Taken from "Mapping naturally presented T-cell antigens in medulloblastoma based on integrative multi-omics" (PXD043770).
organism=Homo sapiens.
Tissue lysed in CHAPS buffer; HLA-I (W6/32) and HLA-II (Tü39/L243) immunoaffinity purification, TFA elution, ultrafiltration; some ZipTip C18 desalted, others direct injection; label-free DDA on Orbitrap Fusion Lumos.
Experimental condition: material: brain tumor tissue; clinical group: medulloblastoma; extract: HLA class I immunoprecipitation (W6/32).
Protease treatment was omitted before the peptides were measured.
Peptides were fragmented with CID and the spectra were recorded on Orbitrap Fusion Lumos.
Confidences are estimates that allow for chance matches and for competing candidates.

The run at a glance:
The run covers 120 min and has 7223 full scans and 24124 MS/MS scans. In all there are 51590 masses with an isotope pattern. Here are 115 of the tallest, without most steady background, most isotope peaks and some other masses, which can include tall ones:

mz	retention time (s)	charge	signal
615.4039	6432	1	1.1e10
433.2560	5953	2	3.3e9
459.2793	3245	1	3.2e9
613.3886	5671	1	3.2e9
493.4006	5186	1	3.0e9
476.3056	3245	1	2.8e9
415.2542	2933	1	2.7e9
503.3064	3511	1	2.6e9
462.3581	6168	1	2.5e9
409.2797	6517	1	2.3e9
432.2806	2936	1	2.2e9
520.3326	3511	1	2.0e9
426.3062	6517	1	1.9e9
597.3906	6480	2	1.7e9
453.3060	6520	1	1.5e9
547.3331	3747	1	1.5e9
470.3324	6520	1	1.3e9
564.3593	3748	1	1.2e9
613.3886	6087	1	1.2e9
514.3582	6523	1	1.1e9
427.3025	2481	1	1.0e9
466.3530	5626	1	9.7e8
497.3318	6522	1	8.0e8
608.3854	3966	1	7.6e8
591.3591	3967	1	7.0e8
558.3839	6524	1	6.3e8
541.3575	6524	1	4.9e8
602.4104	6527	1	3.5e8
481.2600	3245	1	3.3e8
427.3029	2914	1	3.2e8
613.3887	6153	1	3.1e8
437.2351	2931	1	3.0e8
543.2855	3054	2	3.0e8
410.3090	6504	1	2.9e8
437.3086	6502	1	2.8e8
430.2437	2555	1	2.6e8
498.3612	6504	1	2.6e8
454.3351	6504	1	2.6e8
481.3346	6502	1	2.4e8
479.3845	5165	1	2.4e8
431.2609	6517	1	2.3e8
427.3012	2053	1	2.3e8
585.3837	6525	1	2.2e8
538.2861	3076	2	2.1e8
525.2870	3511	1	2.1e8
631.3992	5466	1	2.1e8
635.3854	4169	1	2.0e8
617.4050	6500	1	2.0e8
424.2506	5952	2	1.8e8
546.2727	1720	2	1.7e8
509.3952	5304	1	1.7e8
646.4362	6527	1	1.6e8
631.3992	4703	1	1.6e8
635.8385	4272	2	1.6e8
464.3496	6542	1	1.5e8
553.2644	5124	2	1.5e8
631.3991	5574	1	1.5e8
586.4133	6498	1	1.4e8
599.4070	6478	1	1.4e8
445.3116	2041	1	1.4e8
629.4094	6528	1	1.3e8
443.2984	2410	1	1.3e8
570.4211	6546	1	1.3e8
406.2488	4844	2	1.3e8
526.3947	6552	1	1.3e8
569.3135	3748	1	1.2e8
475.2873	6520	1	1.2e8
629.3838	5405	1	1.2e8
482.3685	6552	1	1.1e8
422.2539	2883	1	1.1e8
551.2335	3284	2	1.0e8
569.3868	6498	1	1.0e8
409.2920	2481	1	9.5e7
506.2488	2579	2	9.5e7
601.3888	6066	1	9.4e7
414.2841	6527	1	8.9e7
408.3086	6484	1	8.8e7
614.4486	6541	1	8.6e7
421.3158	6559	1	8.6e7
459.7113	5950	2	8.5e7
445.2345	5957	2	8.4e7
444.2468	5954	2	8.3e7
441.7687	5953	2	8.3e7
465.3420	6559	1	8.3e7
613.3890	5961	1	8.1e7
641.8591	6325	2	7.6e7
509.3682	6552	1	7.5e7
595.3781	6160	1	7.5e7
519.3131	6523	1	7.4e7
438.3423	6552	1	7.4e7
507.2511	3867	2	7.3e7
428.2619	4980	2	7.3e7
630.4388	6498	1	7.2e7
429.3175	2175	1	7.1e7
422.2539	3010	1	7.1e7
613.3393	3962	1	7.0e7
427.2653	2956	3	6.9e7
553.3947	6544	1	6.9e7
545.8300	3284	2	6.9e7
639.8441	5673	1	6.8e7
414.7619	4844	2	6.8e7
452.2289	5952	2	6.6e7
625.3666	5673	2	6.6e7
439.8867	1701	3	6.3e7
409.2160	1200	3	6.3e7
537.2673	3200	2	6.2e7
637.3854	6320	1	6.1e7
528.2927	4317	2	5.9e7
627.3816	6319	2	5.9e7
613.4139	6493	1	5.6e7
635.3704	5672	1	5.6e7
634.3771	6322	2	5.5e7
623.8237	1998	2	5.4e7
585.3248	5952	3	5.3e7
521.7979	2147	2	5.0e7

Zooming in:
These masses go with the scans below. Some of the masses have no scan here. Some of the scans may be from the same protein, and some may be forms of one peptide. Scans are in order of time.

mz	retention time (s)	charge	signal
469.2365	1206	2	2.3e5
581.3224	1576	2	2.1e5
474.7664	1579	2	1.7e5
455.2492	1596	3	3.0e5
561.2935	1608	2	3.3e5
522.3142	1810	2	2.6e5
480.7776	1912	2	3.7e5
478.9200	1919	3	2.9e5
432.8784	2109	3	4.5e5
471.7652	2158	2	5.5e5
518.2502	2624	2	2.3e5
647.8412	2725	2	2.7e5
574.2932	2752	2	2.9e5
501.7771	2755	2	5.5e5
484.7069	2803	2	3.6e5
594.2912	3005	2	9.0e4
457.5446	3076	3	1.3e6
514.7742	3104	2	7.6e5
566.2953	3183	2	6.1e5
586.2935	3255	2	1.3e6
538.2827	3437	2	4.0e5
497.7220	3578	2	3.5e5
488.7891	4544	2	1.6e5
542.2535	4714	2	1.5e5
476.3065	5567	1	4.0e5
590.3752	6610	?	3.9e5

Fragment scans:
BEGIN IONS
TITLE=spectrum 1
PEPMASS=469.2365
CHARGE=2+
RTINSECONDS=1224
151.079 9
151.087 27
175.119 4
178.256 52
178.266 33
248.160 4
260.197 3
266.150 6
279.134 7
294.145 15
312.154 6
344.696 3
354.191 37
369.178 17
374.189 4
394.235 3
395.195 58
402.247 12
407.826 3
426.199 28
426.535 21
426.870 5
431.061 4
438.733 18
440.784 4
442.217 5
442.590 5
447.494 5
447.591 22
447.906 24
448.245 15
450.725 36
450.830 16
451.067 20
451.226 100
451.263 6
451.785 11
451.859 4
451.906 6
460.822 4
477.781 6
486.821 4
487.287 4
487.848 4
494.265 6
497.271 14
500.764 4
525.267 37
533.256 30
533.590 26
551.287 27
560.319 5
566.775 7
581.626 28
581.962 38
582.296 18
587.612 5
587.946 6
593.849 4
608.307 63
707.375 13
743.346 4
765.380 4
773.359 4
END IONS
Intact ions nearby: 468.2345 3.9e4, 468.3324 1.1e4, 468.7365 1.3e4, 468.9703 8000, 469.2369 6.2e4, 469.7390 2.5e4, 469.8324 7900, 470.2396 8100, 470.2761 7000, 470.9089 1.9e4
Leading candidate: ETVGGVM[Oxidation]TK - 0.99
Peak labels: y_2 = 248.16; b_3-H2O = 312.15; y_7²⁺ = 354.19; b_4-H2O = 369.18; y_3 = 395.20; b_5-H2O = 426.20; y_5-CH4SO = 487.29; y_4 = 494.27; b_6-H2O = 525.27; y_5 = 551.29; y_6 = 608.31; y_7 = 707.38

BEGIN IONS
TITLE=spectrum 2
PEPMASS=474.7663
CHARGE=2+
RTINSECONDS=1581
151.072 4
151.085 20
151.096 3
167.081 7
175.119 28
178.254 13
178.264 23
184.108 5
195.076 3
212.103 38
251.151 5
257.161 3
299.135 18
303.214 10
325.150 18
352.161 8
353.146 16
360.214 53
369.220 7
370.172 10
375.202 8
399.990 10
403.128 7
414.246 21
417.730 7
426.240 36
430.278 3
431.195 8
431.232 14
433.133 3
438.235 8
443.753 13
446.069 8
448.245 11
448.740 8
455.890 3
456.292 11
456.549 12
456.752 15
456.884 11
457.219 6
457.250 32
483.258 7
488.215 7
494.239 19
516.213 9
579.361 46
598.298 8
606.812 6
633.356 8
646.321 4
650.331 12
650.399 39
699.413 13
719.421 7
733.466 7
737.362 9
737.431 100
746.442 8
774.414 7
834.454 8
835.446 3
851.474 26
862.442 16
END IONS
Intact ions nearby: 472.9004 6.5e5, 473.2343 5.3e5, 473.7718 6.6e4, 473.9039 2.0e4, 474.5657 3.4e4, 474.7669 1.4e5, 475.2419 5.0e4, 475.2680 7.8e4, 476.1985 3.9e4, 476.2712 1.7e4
Leading candidate: PNSAIYKR - 0.99
Peak labels: y_1 = 175.12; a_2 = 184.11; b_2-NH3 = 195.08; b_2 = 212.10; b_3 = 299.14; y_2 = 303.21; b_4-H2O = 352.16; b_4-NH3 = 353.15; y_6-H2O²⁺ = 360.21; y_6²⁺ = 369.22; b_4 = 370.17; y_7-NH3²⁺ = 417.73; y_7²⁺ = 426.24; b_5 = 483.26; y_4 = 579.36; b_6 = 646.32; y_5 = 650.40; y_6-H2O = 719.42; y_6 = 737.43; b_7 = 774.41; y_7-NH3 = 834.45; y_7 = 851.47

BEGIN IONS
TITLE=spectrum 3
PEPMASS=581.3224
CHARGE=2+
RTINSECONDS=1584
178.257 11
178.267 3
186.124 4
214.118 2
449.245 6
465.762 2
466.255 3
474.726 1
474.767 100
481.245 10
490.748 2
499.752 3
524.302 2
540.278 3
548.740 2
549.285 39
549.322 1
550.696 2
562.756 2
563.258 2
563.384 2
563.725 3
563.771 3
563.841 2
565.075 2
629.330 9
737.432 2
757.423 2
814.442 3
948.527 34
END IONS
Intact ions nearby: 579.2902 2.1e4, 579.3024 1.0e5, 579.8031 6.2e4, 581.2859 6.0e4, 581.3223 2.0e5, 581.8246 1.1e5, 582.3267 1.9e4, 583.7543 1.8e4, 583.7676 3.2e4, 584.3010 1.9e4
Leading candidate: NVPNSAIYKR - 0.90
Peak labels: a_2 = 186.12; b_2 = 214.12; y_8-H2O²⁺ = 465.76; y_8-NH3²⁺ = 466.26; y_8²⁺ = 474.77; y_9²⁺ = 524.30; y_6 = 737.43; y_8 = 948.53

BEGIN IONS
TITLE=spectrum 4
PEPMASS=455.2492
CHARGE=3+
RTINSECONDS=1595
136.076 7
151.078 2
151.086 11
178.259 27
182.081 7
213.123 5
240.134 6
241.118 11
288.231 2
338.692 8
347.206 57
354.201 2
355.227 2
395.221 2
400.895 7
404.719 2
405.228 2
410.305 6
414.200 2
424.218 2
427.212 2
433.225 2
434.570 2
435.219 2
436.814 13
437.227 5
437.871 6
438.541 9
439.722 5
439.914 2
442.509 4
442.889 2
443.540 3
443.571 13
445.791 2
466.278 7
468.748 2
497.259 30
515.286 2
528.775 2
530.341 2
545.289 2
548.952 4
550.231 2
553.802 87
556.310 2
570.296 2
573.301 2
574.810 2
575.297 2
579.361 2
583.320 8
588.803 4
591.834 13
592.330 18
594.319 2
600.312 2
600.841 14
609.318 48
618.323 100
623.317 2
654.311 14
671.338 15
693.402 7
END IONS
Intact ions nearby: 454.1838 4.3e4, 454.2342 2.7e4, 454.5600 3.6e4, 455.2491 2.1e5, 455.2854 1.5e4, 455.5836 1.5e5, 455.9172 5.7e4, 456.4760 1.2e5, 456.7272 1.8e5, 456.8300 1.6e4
Leading candidate: KELGGADNIRKY - 0.99
Peak labels: imm(Y) = 136.08; y_1 = 182.08; b_2-H2O = 240.13; b_2-NH3 = 241.12; y_5-NH3²⁺ = 338.69; y_5²⁺ = 347.21; b_3-NH3 = 354.20; y_6²⁺ = 404.72; internal ADNI = 414.20; y_3 = 466.28; y_8²⁺ = 468.75; y_9²⁺ = 497.26; y_10-NH3²⁺ = 545.29; y_10²⁺ = 553.80; b_6 = 556.31; y_4 = 579.36; b_11-NH3²⁺ = 583.32; b_11²⁺ = 591.83; b_11²⁺ 13C = 592.33; y_11-H2O²⁺ = 609.32; y_11²⁺ = 618.32; b_7-NH3 = 654.31; b_7 = 671.34; y_5 = 693.40

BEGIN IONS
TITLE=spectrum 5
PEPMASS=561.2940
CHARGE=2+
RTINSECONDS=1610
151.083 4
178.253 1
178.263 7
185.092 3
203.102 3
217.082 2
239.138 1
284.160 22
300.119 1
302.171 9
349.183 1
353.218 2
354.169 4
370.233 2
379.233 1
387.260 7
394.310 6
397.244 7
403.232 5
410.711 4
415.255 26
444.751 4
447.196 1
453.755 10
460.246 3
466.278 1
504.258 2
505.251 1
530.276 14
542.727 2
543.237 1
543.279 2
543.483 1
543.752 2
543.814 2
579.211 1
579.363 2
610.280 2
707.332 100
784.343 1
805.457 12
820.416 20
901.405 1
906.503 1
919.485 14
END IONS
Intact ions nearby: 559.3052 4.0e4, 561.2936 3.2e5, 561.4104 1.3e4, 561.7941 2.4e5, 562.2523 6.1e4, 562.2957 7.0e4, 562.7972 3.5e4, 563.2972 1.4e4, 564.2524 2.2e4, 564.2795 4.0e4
Leading candidate: TTVLPSSSSSR - 0.99
Peak labels: b_2-H2O = 185.09; b_2 = 203.10; b_3-H2O = 284.16; b_3 = 302.17; y_3 = 349.18; y_7²⁺ = 354.17; a_4 = 387.26; b_4-H2O = 397.24; y_8²⁺ = 410.71; b_4 = 415.26; y_9²⁺ = 460.25; y_6 = 610.28; y_7 = 707.33; y_8 = 820.42; y_9 = 919.49
Likely interfering peptide: SETPEIRKY, charge 2, m/z 561.79; its peaks: b_2 = 217.08; y_3 = 466.28; y_4 = 579.36; y_6 = 805.46; y_7 = 906.50

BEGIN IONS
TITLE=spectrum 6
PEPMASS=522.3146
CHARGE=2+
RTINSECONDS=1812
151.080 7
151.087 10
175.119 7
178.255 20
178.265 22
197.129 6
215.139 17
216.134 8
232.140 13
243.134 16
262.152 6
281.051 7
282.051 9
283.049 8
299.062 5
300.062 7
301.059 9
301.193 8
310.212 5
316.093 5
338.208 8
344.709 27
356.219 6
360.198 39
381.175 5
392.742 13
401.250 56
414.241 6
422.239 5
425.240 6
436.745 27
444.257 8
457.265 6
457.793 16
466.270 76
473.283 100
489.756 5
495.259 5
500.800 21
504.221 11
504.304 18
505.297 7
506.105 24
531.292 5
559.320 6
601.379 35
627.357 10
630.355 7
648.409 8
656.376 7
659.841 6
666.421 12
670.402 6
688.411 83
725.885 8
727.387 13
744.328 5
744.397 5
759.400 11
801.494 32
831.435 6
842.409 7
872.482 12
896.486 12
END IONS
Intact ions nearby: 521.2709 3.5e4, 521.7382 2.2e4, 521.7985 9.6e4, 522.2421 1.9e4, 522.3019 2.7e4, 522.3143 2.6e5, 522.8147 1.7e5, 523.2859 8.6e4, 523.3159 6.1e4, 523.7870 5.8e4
Leading candidate: EIISKLQGR - 0.99
Peak labels: y_1 = 175.12; a_2 = 215.14; internal SK = 216.13; y_2 = 232.14; b_2 = 243.13; y_5²⁺ = 301.19; b_3-H2O = 338.21; y_6²⁺ = 344.71; b_3 = 356.22; y_3 = 360.20; y_7-NH3²⁺ = 392.74; y_7²⁺ = 401.25; b_4-H2O = 425.24; y_8²⁺ = 457.79; y_4 = 473.28; y_5 = 601.38; b_6-H2O = 666.42; y_6-H2O = 670.40; y_6 = 688.41; y_7 = 801.49

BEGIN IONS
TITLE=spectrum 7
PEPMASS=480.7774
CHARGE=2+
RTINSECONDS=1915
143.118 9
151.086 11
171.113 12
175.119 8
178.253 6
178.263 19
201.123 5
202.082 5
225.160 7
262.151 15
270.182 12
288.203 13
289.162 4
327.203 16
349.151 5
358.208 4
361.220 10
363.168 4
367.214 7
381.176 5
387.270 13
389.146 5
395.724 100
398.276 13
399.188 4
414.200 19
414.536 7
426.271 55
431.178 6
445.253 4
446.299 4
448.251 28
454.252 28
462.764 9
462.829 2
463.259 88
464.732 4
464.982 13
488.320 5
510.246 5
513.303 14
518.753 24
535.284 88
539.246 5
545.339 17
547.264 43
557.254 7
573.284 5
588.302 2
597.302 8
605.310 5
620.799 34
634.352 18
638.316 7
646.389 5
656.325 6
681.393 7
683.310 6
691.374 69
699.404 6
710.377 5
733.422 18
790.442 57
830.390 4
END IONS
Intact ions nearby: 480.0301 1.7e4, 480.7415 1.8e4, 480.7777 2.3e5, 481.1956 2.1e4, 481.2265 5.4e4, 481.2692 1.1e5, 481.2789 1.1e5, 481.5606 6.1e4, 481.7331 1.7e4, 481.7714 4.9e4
Leading candidate: AVVGVSSVSR - 0.99
Peak labels: a_2 = 143.12; b_2 = 171.11; y_1 = 175.12; y_2 = 262.15; b_3 = 270.18; b_4 = 327.20; y_3 = 361.22; y_8²⁺ = 395.72; a_5 = 398.28; b_5 = 426.27; y_4 = 448.25; b_6 = 513.30; y_5 = 535.28; y_6 = 634.35; b_8-H2O = 681.39; y_7 = 691.37; b_8 = 699.40; y_8 = 790.44
Likely interfering peptide: EVSTGTVLR, charge 2, m/z 481.27; its peaks: y_2 = 288.20; y_3 = 387.27; y_4 = 488.32; y_5 = 545.34; y_6 = 646.39; y_7 = 733.42

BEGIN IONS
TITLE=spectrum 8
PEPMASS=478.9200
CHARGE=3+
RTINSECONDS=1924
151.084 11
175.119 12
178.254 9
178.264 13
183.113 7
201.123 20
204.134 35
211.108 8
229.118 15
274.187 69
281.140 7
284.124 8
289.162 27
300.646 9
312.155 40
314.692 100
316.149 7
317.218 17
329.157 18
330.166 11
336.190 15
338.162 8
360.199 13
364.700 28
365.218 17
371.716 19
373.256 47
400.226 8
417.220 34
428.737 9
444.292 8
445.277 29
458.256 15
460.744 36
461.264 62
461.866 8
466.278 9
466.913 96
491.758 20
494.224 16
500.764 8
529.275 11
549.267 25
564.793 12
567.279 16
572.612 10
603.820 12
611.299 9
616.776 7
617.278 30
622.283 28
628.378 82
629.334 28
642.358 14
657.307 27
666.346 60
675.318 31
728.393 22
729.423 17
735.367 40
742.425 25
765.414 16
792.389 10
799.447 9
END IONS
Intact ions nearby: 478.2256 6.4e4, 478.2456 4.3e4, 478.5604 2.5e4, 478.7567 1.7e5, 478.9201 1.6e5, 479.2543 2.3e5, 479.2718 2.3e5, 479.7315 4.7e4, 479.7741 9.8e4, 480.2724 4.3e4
Leading candidate: EVVRYLGGSGGAGGR - 0.99
Peak labels: y_1 = 175.12; a_2 = 201.12; b_2-H2O = 211.11; b_2 = 229.12; y_7²⁺ = 281.14; y_3 = 289.16; y_8-H2O²⁺ = 300.65; y_9-H2O²⁺ = 329.16; y_9²⁺ = 338.16; y_4 = 360.20; b_6-H2O²⁺ = 371.72; b_7-H2O²⁺ = 400.23; y_5 = 417.22; b_8-H2O²⁺ = 428.74; b_4-H2O = 466.28; b_10-H2O²⁺ = 500.76; b_11-H2O²⁺ = 529.28; b_12-H2O²⁺ = 564.79; y_13²⁺ = 603.82; b_5-H2O = 629.33; y_9-H2O = 657.31; y_9 = 675.32; b_6-H2O = 742.43; b_7-H2O = 799.45
Likely interfering peptide: EVTPSAVVR, charge 2, m/z 479.27; its peaks: y_2 = 274.19; b_3 = 330.17; y_3 = 373.26; y_4 = 444.29; y_6 = 628.38; y_7 = 729.42

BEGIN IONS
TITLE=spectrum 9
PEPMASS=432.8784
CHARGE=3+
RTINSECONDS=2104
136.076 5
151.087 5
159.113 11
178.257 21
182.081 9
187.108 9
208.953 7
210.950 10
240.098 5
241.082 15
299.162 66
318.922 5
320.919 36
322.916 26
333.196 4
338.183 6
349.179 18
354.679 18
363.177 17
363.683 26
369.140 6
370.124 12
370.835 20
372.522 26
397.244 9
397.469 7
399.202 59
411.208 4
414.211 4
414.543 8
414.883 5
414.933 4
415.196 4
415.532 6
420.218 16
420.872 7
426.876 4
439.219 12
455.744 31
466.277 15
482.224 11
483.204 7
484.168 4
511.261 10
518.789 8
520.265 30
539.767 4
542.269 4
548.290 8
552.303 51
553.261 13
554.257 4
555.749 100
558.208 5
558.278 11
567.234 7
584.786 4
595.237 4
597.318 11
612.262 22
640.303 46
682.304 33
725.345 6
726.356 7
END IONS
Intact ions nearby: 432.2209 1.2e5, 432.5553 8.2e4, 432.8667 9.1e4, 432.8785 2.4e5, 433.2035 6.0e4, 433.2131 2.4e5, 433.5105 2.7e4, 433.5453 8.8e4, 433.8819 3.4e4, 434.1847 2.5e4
Leading candidate: QEELAEMKRY - 0.99
Peak labels: imm(Y) = 136.08; y_1 = 182.08; b_2-H2O = 240.10; b_2-NH3 = 241.08; y_4²⁺ = 299.16; y_2 = 338.18; y_5-H2O²⁺ = 354.68; y_5²⁺ = 363.68; b_3-H2O = 369.14; b_3-NH3 = 370.12; y_6²⁺ = 399.20; parent-H2O³⁺ = 426.88; y_7²⁺ = 455.74; y_3 = 466.28; b_4-H2O = 482.22; b_4-NH3 = 483.20; y_8-H2O²⁺ = 511.26; y_8²⁺ = 520.27; b_5-H2O = 553.26; b_9²⁺ = 558.28; y_9²⁺ = 584.79; y_4 = 597.32; b_6-H2O = 682.30; y_5 = 726.36

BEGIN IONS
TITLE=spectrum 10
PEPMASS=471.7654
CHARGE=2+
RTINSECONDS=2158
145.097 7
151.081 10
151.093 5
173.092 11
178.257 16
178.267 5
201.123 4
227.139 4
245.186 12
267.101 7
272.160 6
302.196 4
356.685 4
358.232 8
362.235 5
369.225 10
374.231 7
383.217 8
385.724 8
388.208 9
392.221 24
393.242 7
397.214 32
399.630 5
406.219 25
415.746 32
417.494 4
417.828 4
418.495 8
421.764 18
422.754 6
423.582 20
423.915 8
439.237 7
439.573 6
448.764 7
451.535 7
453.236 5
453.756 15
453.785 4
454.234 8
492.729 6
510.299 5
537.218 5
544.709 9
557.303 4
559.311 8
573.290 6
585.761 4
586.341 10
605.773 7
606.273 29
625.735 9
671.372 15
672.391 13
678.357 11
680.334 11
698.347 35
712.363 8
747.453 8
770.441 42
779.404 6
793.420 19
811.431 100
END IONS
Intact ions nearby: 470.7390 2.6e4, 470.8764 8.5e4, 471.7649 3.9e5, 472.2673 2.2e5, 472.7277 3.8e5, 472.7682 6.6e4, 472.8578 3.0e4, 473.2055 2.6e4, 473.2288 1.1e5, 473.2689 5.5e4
Leading candidate: TAVSHTTIL - 0.98
Peak labels: a_2 = 145.10; b_2 = 173.09; y_2 = 245.19; b_3 = 272.16; y_7²⁺ = 385.72; b_8-H2O²⁺ = 397.21; b_8²⁺ = 406.22; y_6 = 671.37; b_7-H2O = 680.33; b_7 = 698.35; y_7 = 770.44; b_8-H2O = 793.42; b_8 = 811.43

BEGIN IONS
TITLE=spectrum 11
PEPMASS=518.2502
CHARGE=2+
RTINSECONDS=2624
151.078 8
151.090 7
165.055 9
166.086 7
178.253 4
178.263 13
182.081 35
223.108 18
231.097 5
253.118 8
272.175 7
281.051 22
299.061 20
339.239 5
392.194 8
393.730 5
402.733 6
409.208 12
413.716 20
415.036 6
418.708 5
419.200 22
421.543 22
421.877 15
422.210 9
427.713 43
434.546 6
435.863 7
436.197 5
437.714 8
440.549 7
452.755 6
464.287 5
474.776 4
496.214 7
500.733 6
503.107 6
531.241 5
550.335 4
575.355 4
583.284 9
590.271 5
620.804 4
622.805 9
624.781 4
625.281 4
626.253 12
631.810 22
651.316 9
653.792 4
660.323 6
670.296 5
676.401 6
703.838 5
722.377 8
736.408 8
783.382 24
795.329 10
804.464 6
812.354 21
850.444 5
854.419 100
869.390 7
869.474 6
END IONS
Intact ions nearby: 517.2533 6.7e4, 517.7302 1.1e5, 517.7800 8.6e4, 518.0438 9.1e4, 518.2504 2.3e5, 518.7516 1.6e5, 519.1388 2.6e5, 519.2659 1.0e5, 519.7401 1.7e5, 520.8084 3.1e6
Leading candidate: AM[Oxidation]SHLNLAY - 0.98
Peak labels: y_1 = 182.08; y_2 = 253.12; b_7²⁺ = 392.19; b_8-H2O²⁺ = 418.71; b_8-NH3²⁺ = 419.20; b_8²⁺ = 427.71; b_6 = 670.30; b_7 = 783.38; b_8 = 854.42

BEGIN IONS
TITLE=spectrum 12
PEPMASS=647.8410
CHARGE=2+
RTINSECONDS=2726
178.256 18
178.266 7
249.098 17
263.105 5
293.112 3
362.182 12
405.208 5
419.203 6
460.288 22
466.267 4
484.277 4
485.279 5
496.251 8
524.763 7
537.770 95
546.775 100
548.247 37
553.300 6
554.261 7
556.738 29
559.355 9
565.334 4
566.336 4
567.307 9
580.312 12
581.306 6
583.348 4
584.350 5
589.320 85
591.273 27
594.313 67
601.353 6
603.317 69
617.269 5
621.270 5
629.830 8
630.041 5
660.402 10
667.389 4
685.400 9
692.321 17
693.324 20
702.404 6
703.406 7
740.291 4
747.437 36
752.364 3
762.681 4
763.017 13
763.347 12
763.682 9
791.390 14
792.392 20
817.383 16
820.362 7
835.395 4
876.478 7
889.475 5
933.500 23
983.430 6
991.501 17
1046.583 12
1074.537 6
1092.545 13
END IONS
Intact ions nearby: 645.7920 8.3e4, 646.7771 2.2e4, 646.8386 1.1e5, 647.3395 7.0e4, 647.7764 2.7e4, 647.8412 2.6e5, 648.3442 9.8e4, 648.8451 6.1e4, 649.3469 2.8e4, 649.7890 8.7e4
Leading candidate: [Gln->pyro-Glu]-QHLGESTVRTIA - 0.99
Peak labels: b_2 = 249.10; b_3 = 362.18; b_4 = 419.20; y_4 = 460.29; b_9²⁺ = 496.25; b_10-H2O²⁺ = 537.77; b_10²⁺ = 546.78; b_5 = 548.25; y_5 = 559.36; b_11-H2O²⁺ = 594.31; b_11²⁺ = 603.32; b_6-H2O = 617.27; y_6 = 660.40; y_7 = 747.44; b_8-H2O = 817.38; b_8 = 835.40; y_8 = 876.48; y_9 = 933.50; b_9 = 991.50; y_10 = 1046.58; b_10-H2O = 1074.54; b_10 = 1092.55

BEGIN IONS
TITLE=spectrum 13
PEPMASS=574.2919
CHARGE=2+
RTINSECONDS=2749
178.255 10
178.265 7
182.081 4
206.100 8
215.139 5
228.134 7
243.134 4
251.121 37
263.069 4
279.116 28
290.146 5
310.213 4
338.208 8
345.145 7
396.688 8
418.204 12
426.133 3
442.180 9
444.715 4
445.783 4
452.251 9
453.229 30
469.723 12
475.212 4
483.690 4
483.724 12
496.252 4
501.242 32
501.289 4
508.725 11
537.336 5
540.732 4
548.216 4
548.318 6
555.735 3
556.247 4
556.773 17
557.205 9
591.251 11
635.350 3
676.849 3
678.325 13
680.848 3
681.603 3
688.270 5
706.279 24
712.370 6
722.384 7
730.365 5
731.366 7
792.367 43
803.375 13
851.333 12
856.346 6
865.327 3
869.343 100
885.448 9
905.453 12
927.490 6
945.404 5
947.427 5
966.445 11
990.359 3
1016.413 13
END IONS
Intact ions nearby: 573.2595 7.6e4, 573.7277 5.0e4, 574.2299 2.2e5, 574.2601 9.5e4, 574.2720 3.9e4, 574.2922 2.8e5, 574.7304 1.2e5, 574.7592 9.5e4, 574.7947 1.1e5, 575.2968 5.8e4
Leading candidate: EIINIM[Oxidation]QDR - 0.99
Peak labels: a_2 = 215.14; b_2 = 243.13; y_2 = 290.15; b_3-H2O = 338.21; y_6²⁺ = 396.69; y_3 = 418.20; y_7-NH3²⁺ = 444.72; b_4-H2O = 452.25; y_7²⁺ = 453.23; y_4-CH4SO = 501.24; y_4-NH3 = 548.22; y_5 = 678.33; b_6-H2O = 712.37; y_6 = 792.37; y_7 = 905.45
Likely interfering peptide: MFYDGNHTY, charge 2, m/z 574.23; its peaks: y_1 = 182.08; b_2 = 279.12; b_3 = 442.18; b_4 = 557.21; y_5 = 591.25; y_6 = 706.28; b_7 = 865.33; y_7 = 869.34; y_8 = 1016.41

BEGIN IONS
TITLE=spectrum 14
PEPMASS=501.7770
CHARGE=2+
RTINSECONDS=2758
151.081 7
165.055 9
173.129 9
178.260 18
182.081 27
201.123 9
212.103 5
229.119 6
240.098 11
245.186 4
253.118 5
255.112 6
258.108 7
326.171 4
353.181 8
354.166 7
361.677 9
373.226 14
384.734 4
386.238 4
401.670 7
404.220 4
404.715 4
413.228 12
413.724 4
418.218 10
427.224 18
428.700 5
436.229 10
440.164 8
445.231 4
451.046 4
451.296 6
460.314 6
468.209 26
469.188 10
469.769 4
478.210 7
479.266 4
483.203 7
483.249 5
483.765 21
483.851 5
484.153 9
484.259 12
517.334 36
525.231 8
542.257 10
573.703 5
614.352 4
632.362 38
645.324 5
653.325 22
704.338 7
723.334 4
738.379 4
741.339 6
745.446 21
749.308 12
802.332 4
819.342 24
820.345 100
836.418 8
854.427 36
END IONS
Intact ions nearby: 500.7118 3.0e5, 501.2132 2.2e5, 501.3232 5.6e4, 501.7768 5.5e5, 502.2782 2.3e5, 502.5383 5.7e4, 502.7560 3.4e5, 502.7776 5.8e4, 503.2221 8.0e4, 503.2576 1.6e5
Leading candidate: QEIDGKSLL - 0.99
Peak labels: b_2-H2O = 240.10; y_2 = 245.19; b_2 = 258.11; b_3-H2O = 353.18; b_3-NH3 = 354.17; y_7²⁺ = 373.23; internal GKSL = 386.24; b_8-H2O²⁺ = 427.22; b_8²⁺ = 436.23; y_4 = 460.31; b_4-H2O = 468.21; b_4-NH3 = 469.19; y_5 = 517.33; b_5-H2O = 525.23; y_6-H2O = 614.35; y_6 = 632.36; b_6-H2O = 653.33; b_7-NH3 = 741.34; y_7 = 745.45; b_8-NH3 = 854.43

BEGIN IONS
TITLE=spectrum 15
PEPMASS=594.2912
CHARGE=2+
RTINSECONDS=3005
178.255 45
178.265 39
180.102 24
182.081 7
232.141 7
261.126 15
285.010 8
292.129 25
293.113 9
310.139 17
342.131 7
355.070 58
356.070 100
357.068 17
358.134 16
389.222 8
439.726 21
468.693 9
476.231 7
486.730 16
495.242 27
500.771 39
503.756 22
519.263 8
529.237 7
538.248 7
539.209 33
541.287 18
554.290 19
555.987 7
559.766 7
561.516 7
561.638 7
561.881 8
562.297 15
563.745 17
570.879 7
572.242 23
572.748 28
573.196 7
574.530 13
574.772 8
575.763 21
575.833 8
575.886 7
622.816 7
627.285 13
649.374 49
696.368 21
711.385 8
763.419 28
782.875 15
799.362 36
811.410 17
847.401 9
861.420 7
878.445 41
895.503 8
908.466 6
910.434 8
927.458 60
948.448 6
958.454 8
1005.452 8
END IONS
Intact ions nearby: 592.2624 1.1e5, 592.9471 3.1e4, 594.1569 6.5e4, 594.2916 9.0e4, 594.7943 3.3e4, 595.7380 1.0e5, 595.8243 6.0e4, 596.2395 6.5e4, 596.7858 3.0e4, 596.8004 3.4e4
Leading candidate: IM[Oxidation]KFINDQY - 0.99
Peak labels: y_1 = 182.08; b_2 = 261.13; y_2-H2O = 292.13; y_2-NH3 = 293.11; y_2 = 310.14; internal NDQ = 358.13; b_3 = 389.22; b_7²⁺ = 439.73; b_8-NH3²⁺ = 495.24; b_8²⁺ = 503.76; b_4-NH3 = 519.26; y_8-NH3²⁺ = 529.24; y_4 = 539.21; parent-CH4SO²⁺ = 562.30; b_5 = 649.37; b_6 = 763.42; y_6 = 799.36; b_7-NH3 = 861.42; b_7 = 878.45; y_7-NH3 = 910.43; y_7 = 927.46

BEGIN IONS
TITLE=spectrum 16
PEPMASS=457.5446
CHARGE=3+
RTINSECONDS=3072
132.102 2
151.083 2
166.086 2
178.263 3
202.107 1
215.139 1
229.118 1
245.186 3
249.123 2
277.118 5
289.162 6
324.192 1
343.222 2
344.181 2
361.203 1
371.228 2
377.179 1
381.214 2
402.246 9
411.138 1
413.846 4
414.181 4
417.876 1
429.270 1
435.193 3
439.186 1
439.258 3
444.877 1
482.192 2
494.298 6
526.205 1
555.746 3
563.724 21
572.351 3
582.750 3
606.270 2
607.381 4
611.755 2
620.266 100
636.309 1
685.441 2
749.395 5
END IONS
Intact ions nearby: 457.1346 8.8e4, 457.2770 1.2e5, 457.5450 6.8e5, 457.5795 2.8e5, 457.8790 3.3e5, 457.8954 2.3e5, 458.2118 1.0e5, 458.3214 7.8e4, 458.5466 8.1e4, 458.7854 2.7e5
Leading candidate: not identified

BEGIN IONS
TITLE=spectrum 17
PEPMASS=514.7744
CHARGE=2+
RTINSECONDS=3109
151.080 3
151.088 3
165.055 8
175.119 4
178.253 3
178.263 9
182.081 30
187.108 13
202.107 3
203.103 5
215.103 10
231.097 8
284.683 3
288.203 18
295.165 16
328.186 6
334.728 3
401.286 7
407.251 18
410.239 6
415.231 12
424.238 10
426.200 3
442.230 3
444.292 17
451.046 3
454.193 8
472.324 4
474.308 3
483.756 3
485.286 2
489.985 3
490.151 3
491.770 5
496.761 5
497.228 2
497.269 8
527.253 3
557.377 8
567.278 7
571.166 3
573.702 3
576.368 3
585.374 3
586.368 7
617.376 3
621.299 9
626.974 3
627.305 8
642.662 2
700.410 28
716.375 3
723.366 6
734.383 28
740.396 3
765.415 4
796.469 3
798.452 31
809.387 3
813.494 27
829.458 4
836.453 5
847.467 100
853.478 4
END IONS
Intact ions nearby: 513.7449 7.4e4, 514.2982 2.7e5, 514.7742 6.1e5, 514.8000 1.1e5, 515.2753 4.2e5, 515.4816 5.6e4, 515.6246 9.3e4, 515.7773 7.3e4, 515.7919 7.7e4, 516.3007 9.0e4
Leading candidate: TEGPHVLLY - 0.99
Peak labels: y_1 = 182.08; a_2 = 203.10; b_2 = 231.10; y_2 = 295.17; b_8-H2O²⁺ = 415.23; b_8²⁺ = 424.24; b_6 = 621.30; b_7-H2O = 716.38; b_7 = 734.38; y_7 = 798.45; b_8-H2O = 829.46; b_8 = 847.47

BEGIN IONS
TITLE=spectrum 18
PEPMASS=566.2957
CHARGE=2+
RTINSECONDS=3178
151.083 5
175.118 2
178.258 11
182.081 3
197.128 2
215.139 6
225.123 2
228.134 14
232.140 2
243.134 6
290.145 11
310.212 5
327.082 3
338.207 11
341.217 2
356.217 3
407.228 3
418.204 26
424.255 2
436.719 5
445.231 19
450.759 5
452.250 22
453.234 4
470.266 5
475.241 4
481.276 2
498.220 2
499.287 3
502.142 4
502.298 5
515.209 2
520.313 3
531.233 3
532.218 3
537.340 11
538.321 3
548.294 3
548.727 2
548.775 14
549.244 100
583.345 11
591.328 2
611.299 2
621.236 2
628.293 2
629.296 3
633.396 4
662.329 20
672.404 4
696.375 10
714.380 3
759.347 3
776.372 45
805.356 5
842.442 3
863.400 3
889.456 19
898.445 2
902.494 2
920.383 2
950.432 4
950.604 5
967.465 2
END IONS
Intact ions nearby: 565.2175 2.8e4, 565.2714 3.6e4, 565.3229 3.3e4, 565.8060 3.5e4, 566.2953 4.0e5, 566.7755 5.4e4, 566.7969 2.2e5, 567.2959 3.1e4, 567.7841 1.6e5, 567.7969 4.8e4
Against scan 13, this peptide measures about 15.99 Da lighter. The peaks in common include that scan's b_2, y_2 and y_3. Shifted by that mass, divided by the ion's charge: that scan's y_5 to 662.33, y_6 to 776.37, y_7 to 889.46, y_7²⁺ to 445.23.
Leading candidate: EIINIMQDR - 0.99
Peak labels: y_1 = 175.12; a_2 = 215.14; b_2-H2O = 225.12; internal IN = 228.13; b_2 = 243.13; y_2 = 290.15; b_3-H2O = 338.21; internal IIN = 341.22; b_3 = 356.22; y_3 = 418.20; y_7-NH3²⁺ = 436.72; y_7²⁺ = 445.23; b_4-H2O = 452.25; b_4-NH3 = 453.23; y_4-H2O = 531.23; y_4-NH3 = 532.22; y_4 = 549.24; b_5 = 583.35; y_5 = 662.33; b_6-H2O = 696.38; b_6 = 714.38; y_6-NH3 = 759.35; y_6 = 776.37; b_7 = 842.44; y_7 = 889.46

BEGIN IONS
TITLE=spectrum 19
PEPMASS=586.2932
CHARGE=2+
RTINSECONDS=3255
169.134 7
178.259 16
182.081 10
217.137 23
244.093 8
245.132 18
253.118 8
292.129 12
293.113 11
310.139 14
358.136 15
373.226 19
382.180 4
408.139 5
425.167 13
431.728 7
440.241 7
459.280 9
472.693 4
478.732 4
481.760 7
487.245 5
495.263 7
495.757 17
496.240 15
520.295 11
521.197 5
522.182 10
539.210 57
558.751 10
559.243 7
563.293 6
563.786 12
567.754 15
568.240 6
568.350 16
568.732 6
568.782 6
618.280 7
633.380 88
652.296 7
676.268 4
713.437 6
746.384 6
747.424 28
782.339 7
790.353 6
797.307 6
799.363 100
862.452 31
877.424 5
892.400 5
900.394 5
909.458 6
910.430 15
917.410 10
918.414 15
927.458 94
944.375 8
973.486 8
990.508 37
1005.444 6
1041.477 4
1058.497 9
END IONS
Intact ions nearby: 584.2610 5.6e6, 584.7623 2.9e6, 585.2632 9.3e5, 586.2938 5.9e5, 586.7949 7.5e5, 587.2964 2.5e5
Relative to scan 15, this peptide measures about 16.00 Da lighter. Shared peaks include that scan's y_1, y_2, y_4, y_6 and y_7. Shifted by that mass: that scan's b_2 to 245.13, b_3 to 373.23, b_5 to 633.38, b_6 to 747.42, b_7 to 862.45.
Leading candidate: IMKFINDQY - 0.99
Peak labels: y_1 = 182.08; a_2 = 217.14; internal DQ = 244.09; b_2 = 245.13; y_2-H2O = 292.13; y_2-NH3 = 293.11; y_2 = 310.14; internal NDQ = 358.14; b_3 = 373.23; y_3-NH3 = 408.14; y_3 = 425.17; b_7²⁺ = 431.73; b_8-NH3²⁺ = 487.25; b_8²⁺ = 495.76; b_4 = 520.30; y_4-H2O = 521.20; y_4-NH3 = 522.18; y_4 = 539.21; b_5 = 633.38; y_5 = 652.30; b_6 = 747.42; y_6-NH3 = 782.34; y_6 = 799.36; b_7 = 862.45; y_7-NH3 = 910.43; y_7 = 927.46; b_8-NH3 = 973.49; b_8 = 990.51; y_8-NH3 = 1041.48; y_8 = 1058.50

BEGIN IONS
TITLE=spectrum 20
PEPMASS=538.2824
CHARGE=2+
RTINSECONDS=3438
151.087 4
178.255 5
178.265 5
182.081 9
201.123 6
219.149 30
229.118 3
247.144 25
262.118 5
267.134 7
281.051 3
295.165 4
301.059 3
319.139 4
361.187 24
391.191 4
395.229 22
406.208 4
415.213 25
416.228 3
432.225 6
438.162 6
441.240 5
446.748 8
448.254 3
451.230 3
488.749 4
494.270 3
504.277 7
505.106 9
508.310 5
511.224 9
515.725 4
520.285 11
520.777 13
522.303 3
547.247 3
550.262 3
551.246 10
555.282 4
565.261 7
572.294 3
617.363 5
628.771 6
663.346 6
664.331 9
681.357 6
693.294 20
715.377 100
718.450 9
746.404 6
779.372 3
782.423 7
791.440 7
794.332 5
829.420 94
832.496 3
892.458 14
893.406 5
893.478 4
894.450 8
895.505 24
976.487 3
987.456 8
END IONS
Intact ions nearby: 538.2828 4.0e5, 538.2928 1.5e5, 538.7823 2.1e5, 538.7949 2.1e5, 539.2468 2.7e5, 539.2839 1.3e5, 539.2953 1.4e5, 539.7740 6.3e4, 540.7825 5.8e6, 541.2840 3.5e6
Leading candidate: VFNPSVLHY - 0.99
Peak labels: y_1 = 182.08; a_2 = 219.15; b_2 = 247.14; internal FN = 262.12; y_2 = 319.14; b_3 = 361.19; y_7-H2O²⁺ = 406.21; y_7²⁺ = 415.21; y_3 = 432.23; y_8²⁺ = 488.75; y_6 = 715.38; y_7 = 829.42; y_8 = 976.49
Likely interfering peptide: LALSHPYLY, charge 2, m/z 538.79; its peaks: y_2 = 295.17; b_5 = 522.30; y_4 = 555.28; y_6 = 779.37; b_7 = 782.42; y_7 = 892.46; b_8 = 895.51

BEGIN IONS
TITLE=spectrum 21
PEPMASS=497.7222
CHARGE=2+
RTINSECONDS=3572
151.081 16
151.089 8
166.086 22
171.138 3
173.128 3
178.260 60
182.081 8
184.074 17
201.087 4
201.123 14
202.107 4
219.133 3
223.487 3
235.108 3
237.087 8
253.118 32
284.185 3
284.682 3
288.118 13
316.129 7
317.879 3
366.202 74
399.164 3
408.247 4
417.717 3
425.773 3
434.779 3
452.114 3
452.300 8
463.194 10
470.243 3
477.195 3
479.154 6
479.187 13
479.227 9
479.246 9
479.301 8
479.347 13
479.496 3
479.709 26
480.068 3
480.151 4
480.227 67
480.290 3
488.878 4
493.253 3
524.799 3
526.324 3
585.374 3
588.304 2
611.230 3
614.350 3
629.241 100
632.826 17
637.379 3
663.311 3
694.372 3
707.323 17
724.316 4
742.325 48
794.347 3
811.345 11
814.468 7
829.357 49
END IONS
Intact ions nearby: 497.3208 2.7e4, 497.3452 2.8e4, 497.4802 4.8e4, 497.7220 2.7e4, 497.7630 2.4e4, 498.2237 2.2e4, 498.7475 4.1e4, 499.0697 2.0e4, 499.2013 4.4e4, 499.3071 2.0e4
Leading candidate: AESPDELSF - 0.99
Peak labels: y_1 = 166.09; internal LS-CO = 173.13; b_2 = 201.09; internal LS = 201.12; y_2-H2O = 235.11; y_2 = 253.12; b_3 = 288.12; y_3 = 366.20; b_6-H2O = 611.23; b_6 = 629.24; y_6 = 707.32; b_7-H2O = 724.32; b_7 = 742.33; b_8-H2O = 811.35; b_8 = 829.36

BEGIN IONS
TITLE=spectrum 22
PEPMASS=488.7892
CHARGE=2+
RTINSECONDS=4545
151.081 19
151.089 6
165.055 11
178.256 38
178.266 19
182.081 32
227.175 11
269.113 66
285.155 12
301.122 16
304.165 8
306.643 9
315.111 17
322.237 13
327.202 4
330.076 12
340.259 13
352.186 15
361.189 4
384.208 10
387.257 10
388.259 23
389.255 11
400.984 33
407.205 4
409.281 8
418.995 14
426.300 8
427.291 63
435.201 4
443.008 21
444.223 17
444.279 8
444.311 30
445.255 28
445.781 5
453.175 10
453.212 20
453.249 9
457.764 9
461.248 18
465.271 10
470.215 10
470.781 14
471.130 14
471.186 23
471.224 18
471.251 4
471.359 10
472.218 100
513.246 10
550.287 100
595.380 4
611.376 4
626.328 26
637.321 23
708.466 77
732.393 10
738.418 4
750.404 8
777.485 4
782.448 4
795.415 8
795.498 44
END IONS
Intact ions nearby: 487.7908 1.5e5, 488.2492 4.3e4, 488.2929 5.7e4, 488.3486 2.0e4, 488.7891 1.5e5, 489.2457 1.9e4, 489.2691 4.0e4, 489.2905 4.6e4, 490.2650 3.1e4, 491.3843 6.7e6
Leading candidate: ILLSPALSY - 0.99
Peak labels: y_1 = 182.08; b_2 = 227.18; y_2 = 269.11; b_3 = 340.26; b_4-H2O = 409.28; b_4 = 427.29; y_5 = 550.29; b_6 = 595.38; y_6 = 637.32; b_7 = 708.47; y_7-H2O = 732.39; y_7 = 750.40; b_8-H2O = 777.49; b_8 = 795.50

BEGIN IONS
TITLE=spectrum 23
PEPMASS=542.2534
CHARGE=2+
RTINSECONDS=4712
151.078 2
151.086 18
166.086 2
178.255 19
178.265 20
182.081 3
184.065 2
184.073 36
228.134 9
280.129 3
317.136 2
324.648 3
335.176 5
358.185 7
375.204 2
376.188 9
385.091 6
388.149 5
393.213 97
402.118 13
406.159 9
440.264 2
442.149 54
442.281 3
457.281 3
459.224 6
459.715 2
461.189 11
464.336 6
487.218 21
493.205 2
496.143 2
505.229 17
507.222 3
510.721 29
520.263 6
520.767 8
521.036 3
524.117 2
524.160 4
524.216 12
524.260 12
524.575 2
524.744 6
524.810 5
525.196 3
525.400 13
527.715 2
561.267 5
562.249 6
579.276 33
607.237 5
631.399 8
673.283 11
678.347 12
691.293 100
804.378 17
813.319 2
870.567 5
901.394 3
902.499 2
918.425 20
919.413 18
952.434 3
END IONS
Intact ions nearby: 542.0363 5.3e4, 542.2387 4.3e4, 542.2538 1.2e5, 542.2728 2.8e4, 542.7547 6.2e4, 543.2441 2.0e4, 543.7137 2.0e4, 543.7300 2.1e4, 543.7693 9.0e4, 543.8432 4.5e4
Leading candidate: EEFVGELNF - 0.99
Peak labels: y_1 = 166.09; internal LN = 228.13; y_2 = 280.13; y_3-H2O = 375.20; y_3-NH3 = 376.19; b_3-H2O = 388.15; y_3 = 393.21; b_3 = 406.16; b_4-H2O = 487.22; b_4 = 505.23; y_5-H2O = 561.27; b_5 = 562.25; y_5 = 579.28; b_6-H2O = 673.28; y_6 = 678.35; b_6 = 691.29; b_7 = 804.38; b_8-NH3 = 901.39; b_8 = 918.43

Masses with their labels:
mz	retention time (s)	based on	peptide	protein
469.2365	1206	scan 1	ETVGGVM[Oxidation]TK	HSPA5
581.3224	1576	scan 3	NVPNSAIYKR	PBRM1
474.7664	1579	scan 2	PNSAIYKR	PBRM1
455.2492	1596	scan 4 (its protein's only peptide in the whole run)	KELGGADNIRKY	ARL15 (rests on one peptide)
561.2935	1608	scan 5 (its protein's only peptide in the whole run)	TTVLPSSSSSR	APC (rests on one peptide)
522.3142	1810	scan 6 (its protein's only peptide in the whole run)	EIISKLQGR	PHKA2 (rests on one peptide)
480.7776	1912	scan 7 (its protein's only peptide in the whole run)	AVVGVSSVSR	COX6A1 (rests on one peptide)
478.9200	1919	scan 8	EVVRYLGGSGGAGGR	SAMD1
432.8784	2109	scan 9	QEELAEMKRY	RAI14
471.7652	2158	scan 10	TAVSHTTIL	ZSWIM5
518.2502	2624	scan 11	AM[Oxidation]SHLNLAY	ZSWIM5
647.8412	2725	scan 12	[Gln->pyro-Glu]-QHLGESTVRTIA	ATP5F1B
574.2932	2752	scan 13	EIINIM[Oxidation]QDR	NDUFB10
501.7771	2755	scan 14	QEIDGKSLL	SAMD1 (or a close relative)
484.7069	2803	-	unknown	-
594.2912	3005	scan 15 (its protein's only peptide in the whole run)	IM[Oxidation]KFINDQY	SEPTIN9 (rests on one peptide)
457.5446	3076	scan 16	unknown	-
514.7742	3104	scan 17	TEGPHVLLY	C4A (or a close relative)
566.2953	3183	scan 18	EIINIMQDR	NDUFB10
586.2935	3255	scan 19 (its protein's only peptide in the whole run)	IMKFINDQY	SEPTIN9 (rests on one peptide)
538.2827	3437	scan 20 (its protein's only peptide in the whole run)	VFNPSVLHY	MBNL2 (rests on one peptide)
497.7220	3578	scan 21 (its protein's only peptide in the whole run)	AESPDELSF	BCAR1 (rests on one peptide)
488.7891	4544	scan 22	ILLSPALSY	PBRM1
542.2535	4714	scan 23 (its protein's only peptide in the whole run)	EEFVGELNF	SKIC2 (rests on one peptide)
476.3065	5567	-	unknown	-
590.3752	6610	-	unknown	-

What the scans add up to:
- Scans 2, 3 and 22: 3 peptides of Protein polybromo-1 (PBRM1, Q86U86). These scans cover residues 463-472 and 885-893 of its 1689 residues.
- Scans 8 and 14: 2 peptides of Sterile alpha motif domain-containing protein 1 (SAMD1, Q6SPF0). These scans cover residues 253-267 and 486-494 of its 538 residues. 1 of the peptides could also come from a close relative.
- Scans 10 and 11: 2 peptides of Zinc finger SWIM domain-containing protein 5 (ZSWIM5, Q9P217). These scans cover residues 926-934 and 1023-1031 of its 1185 residues.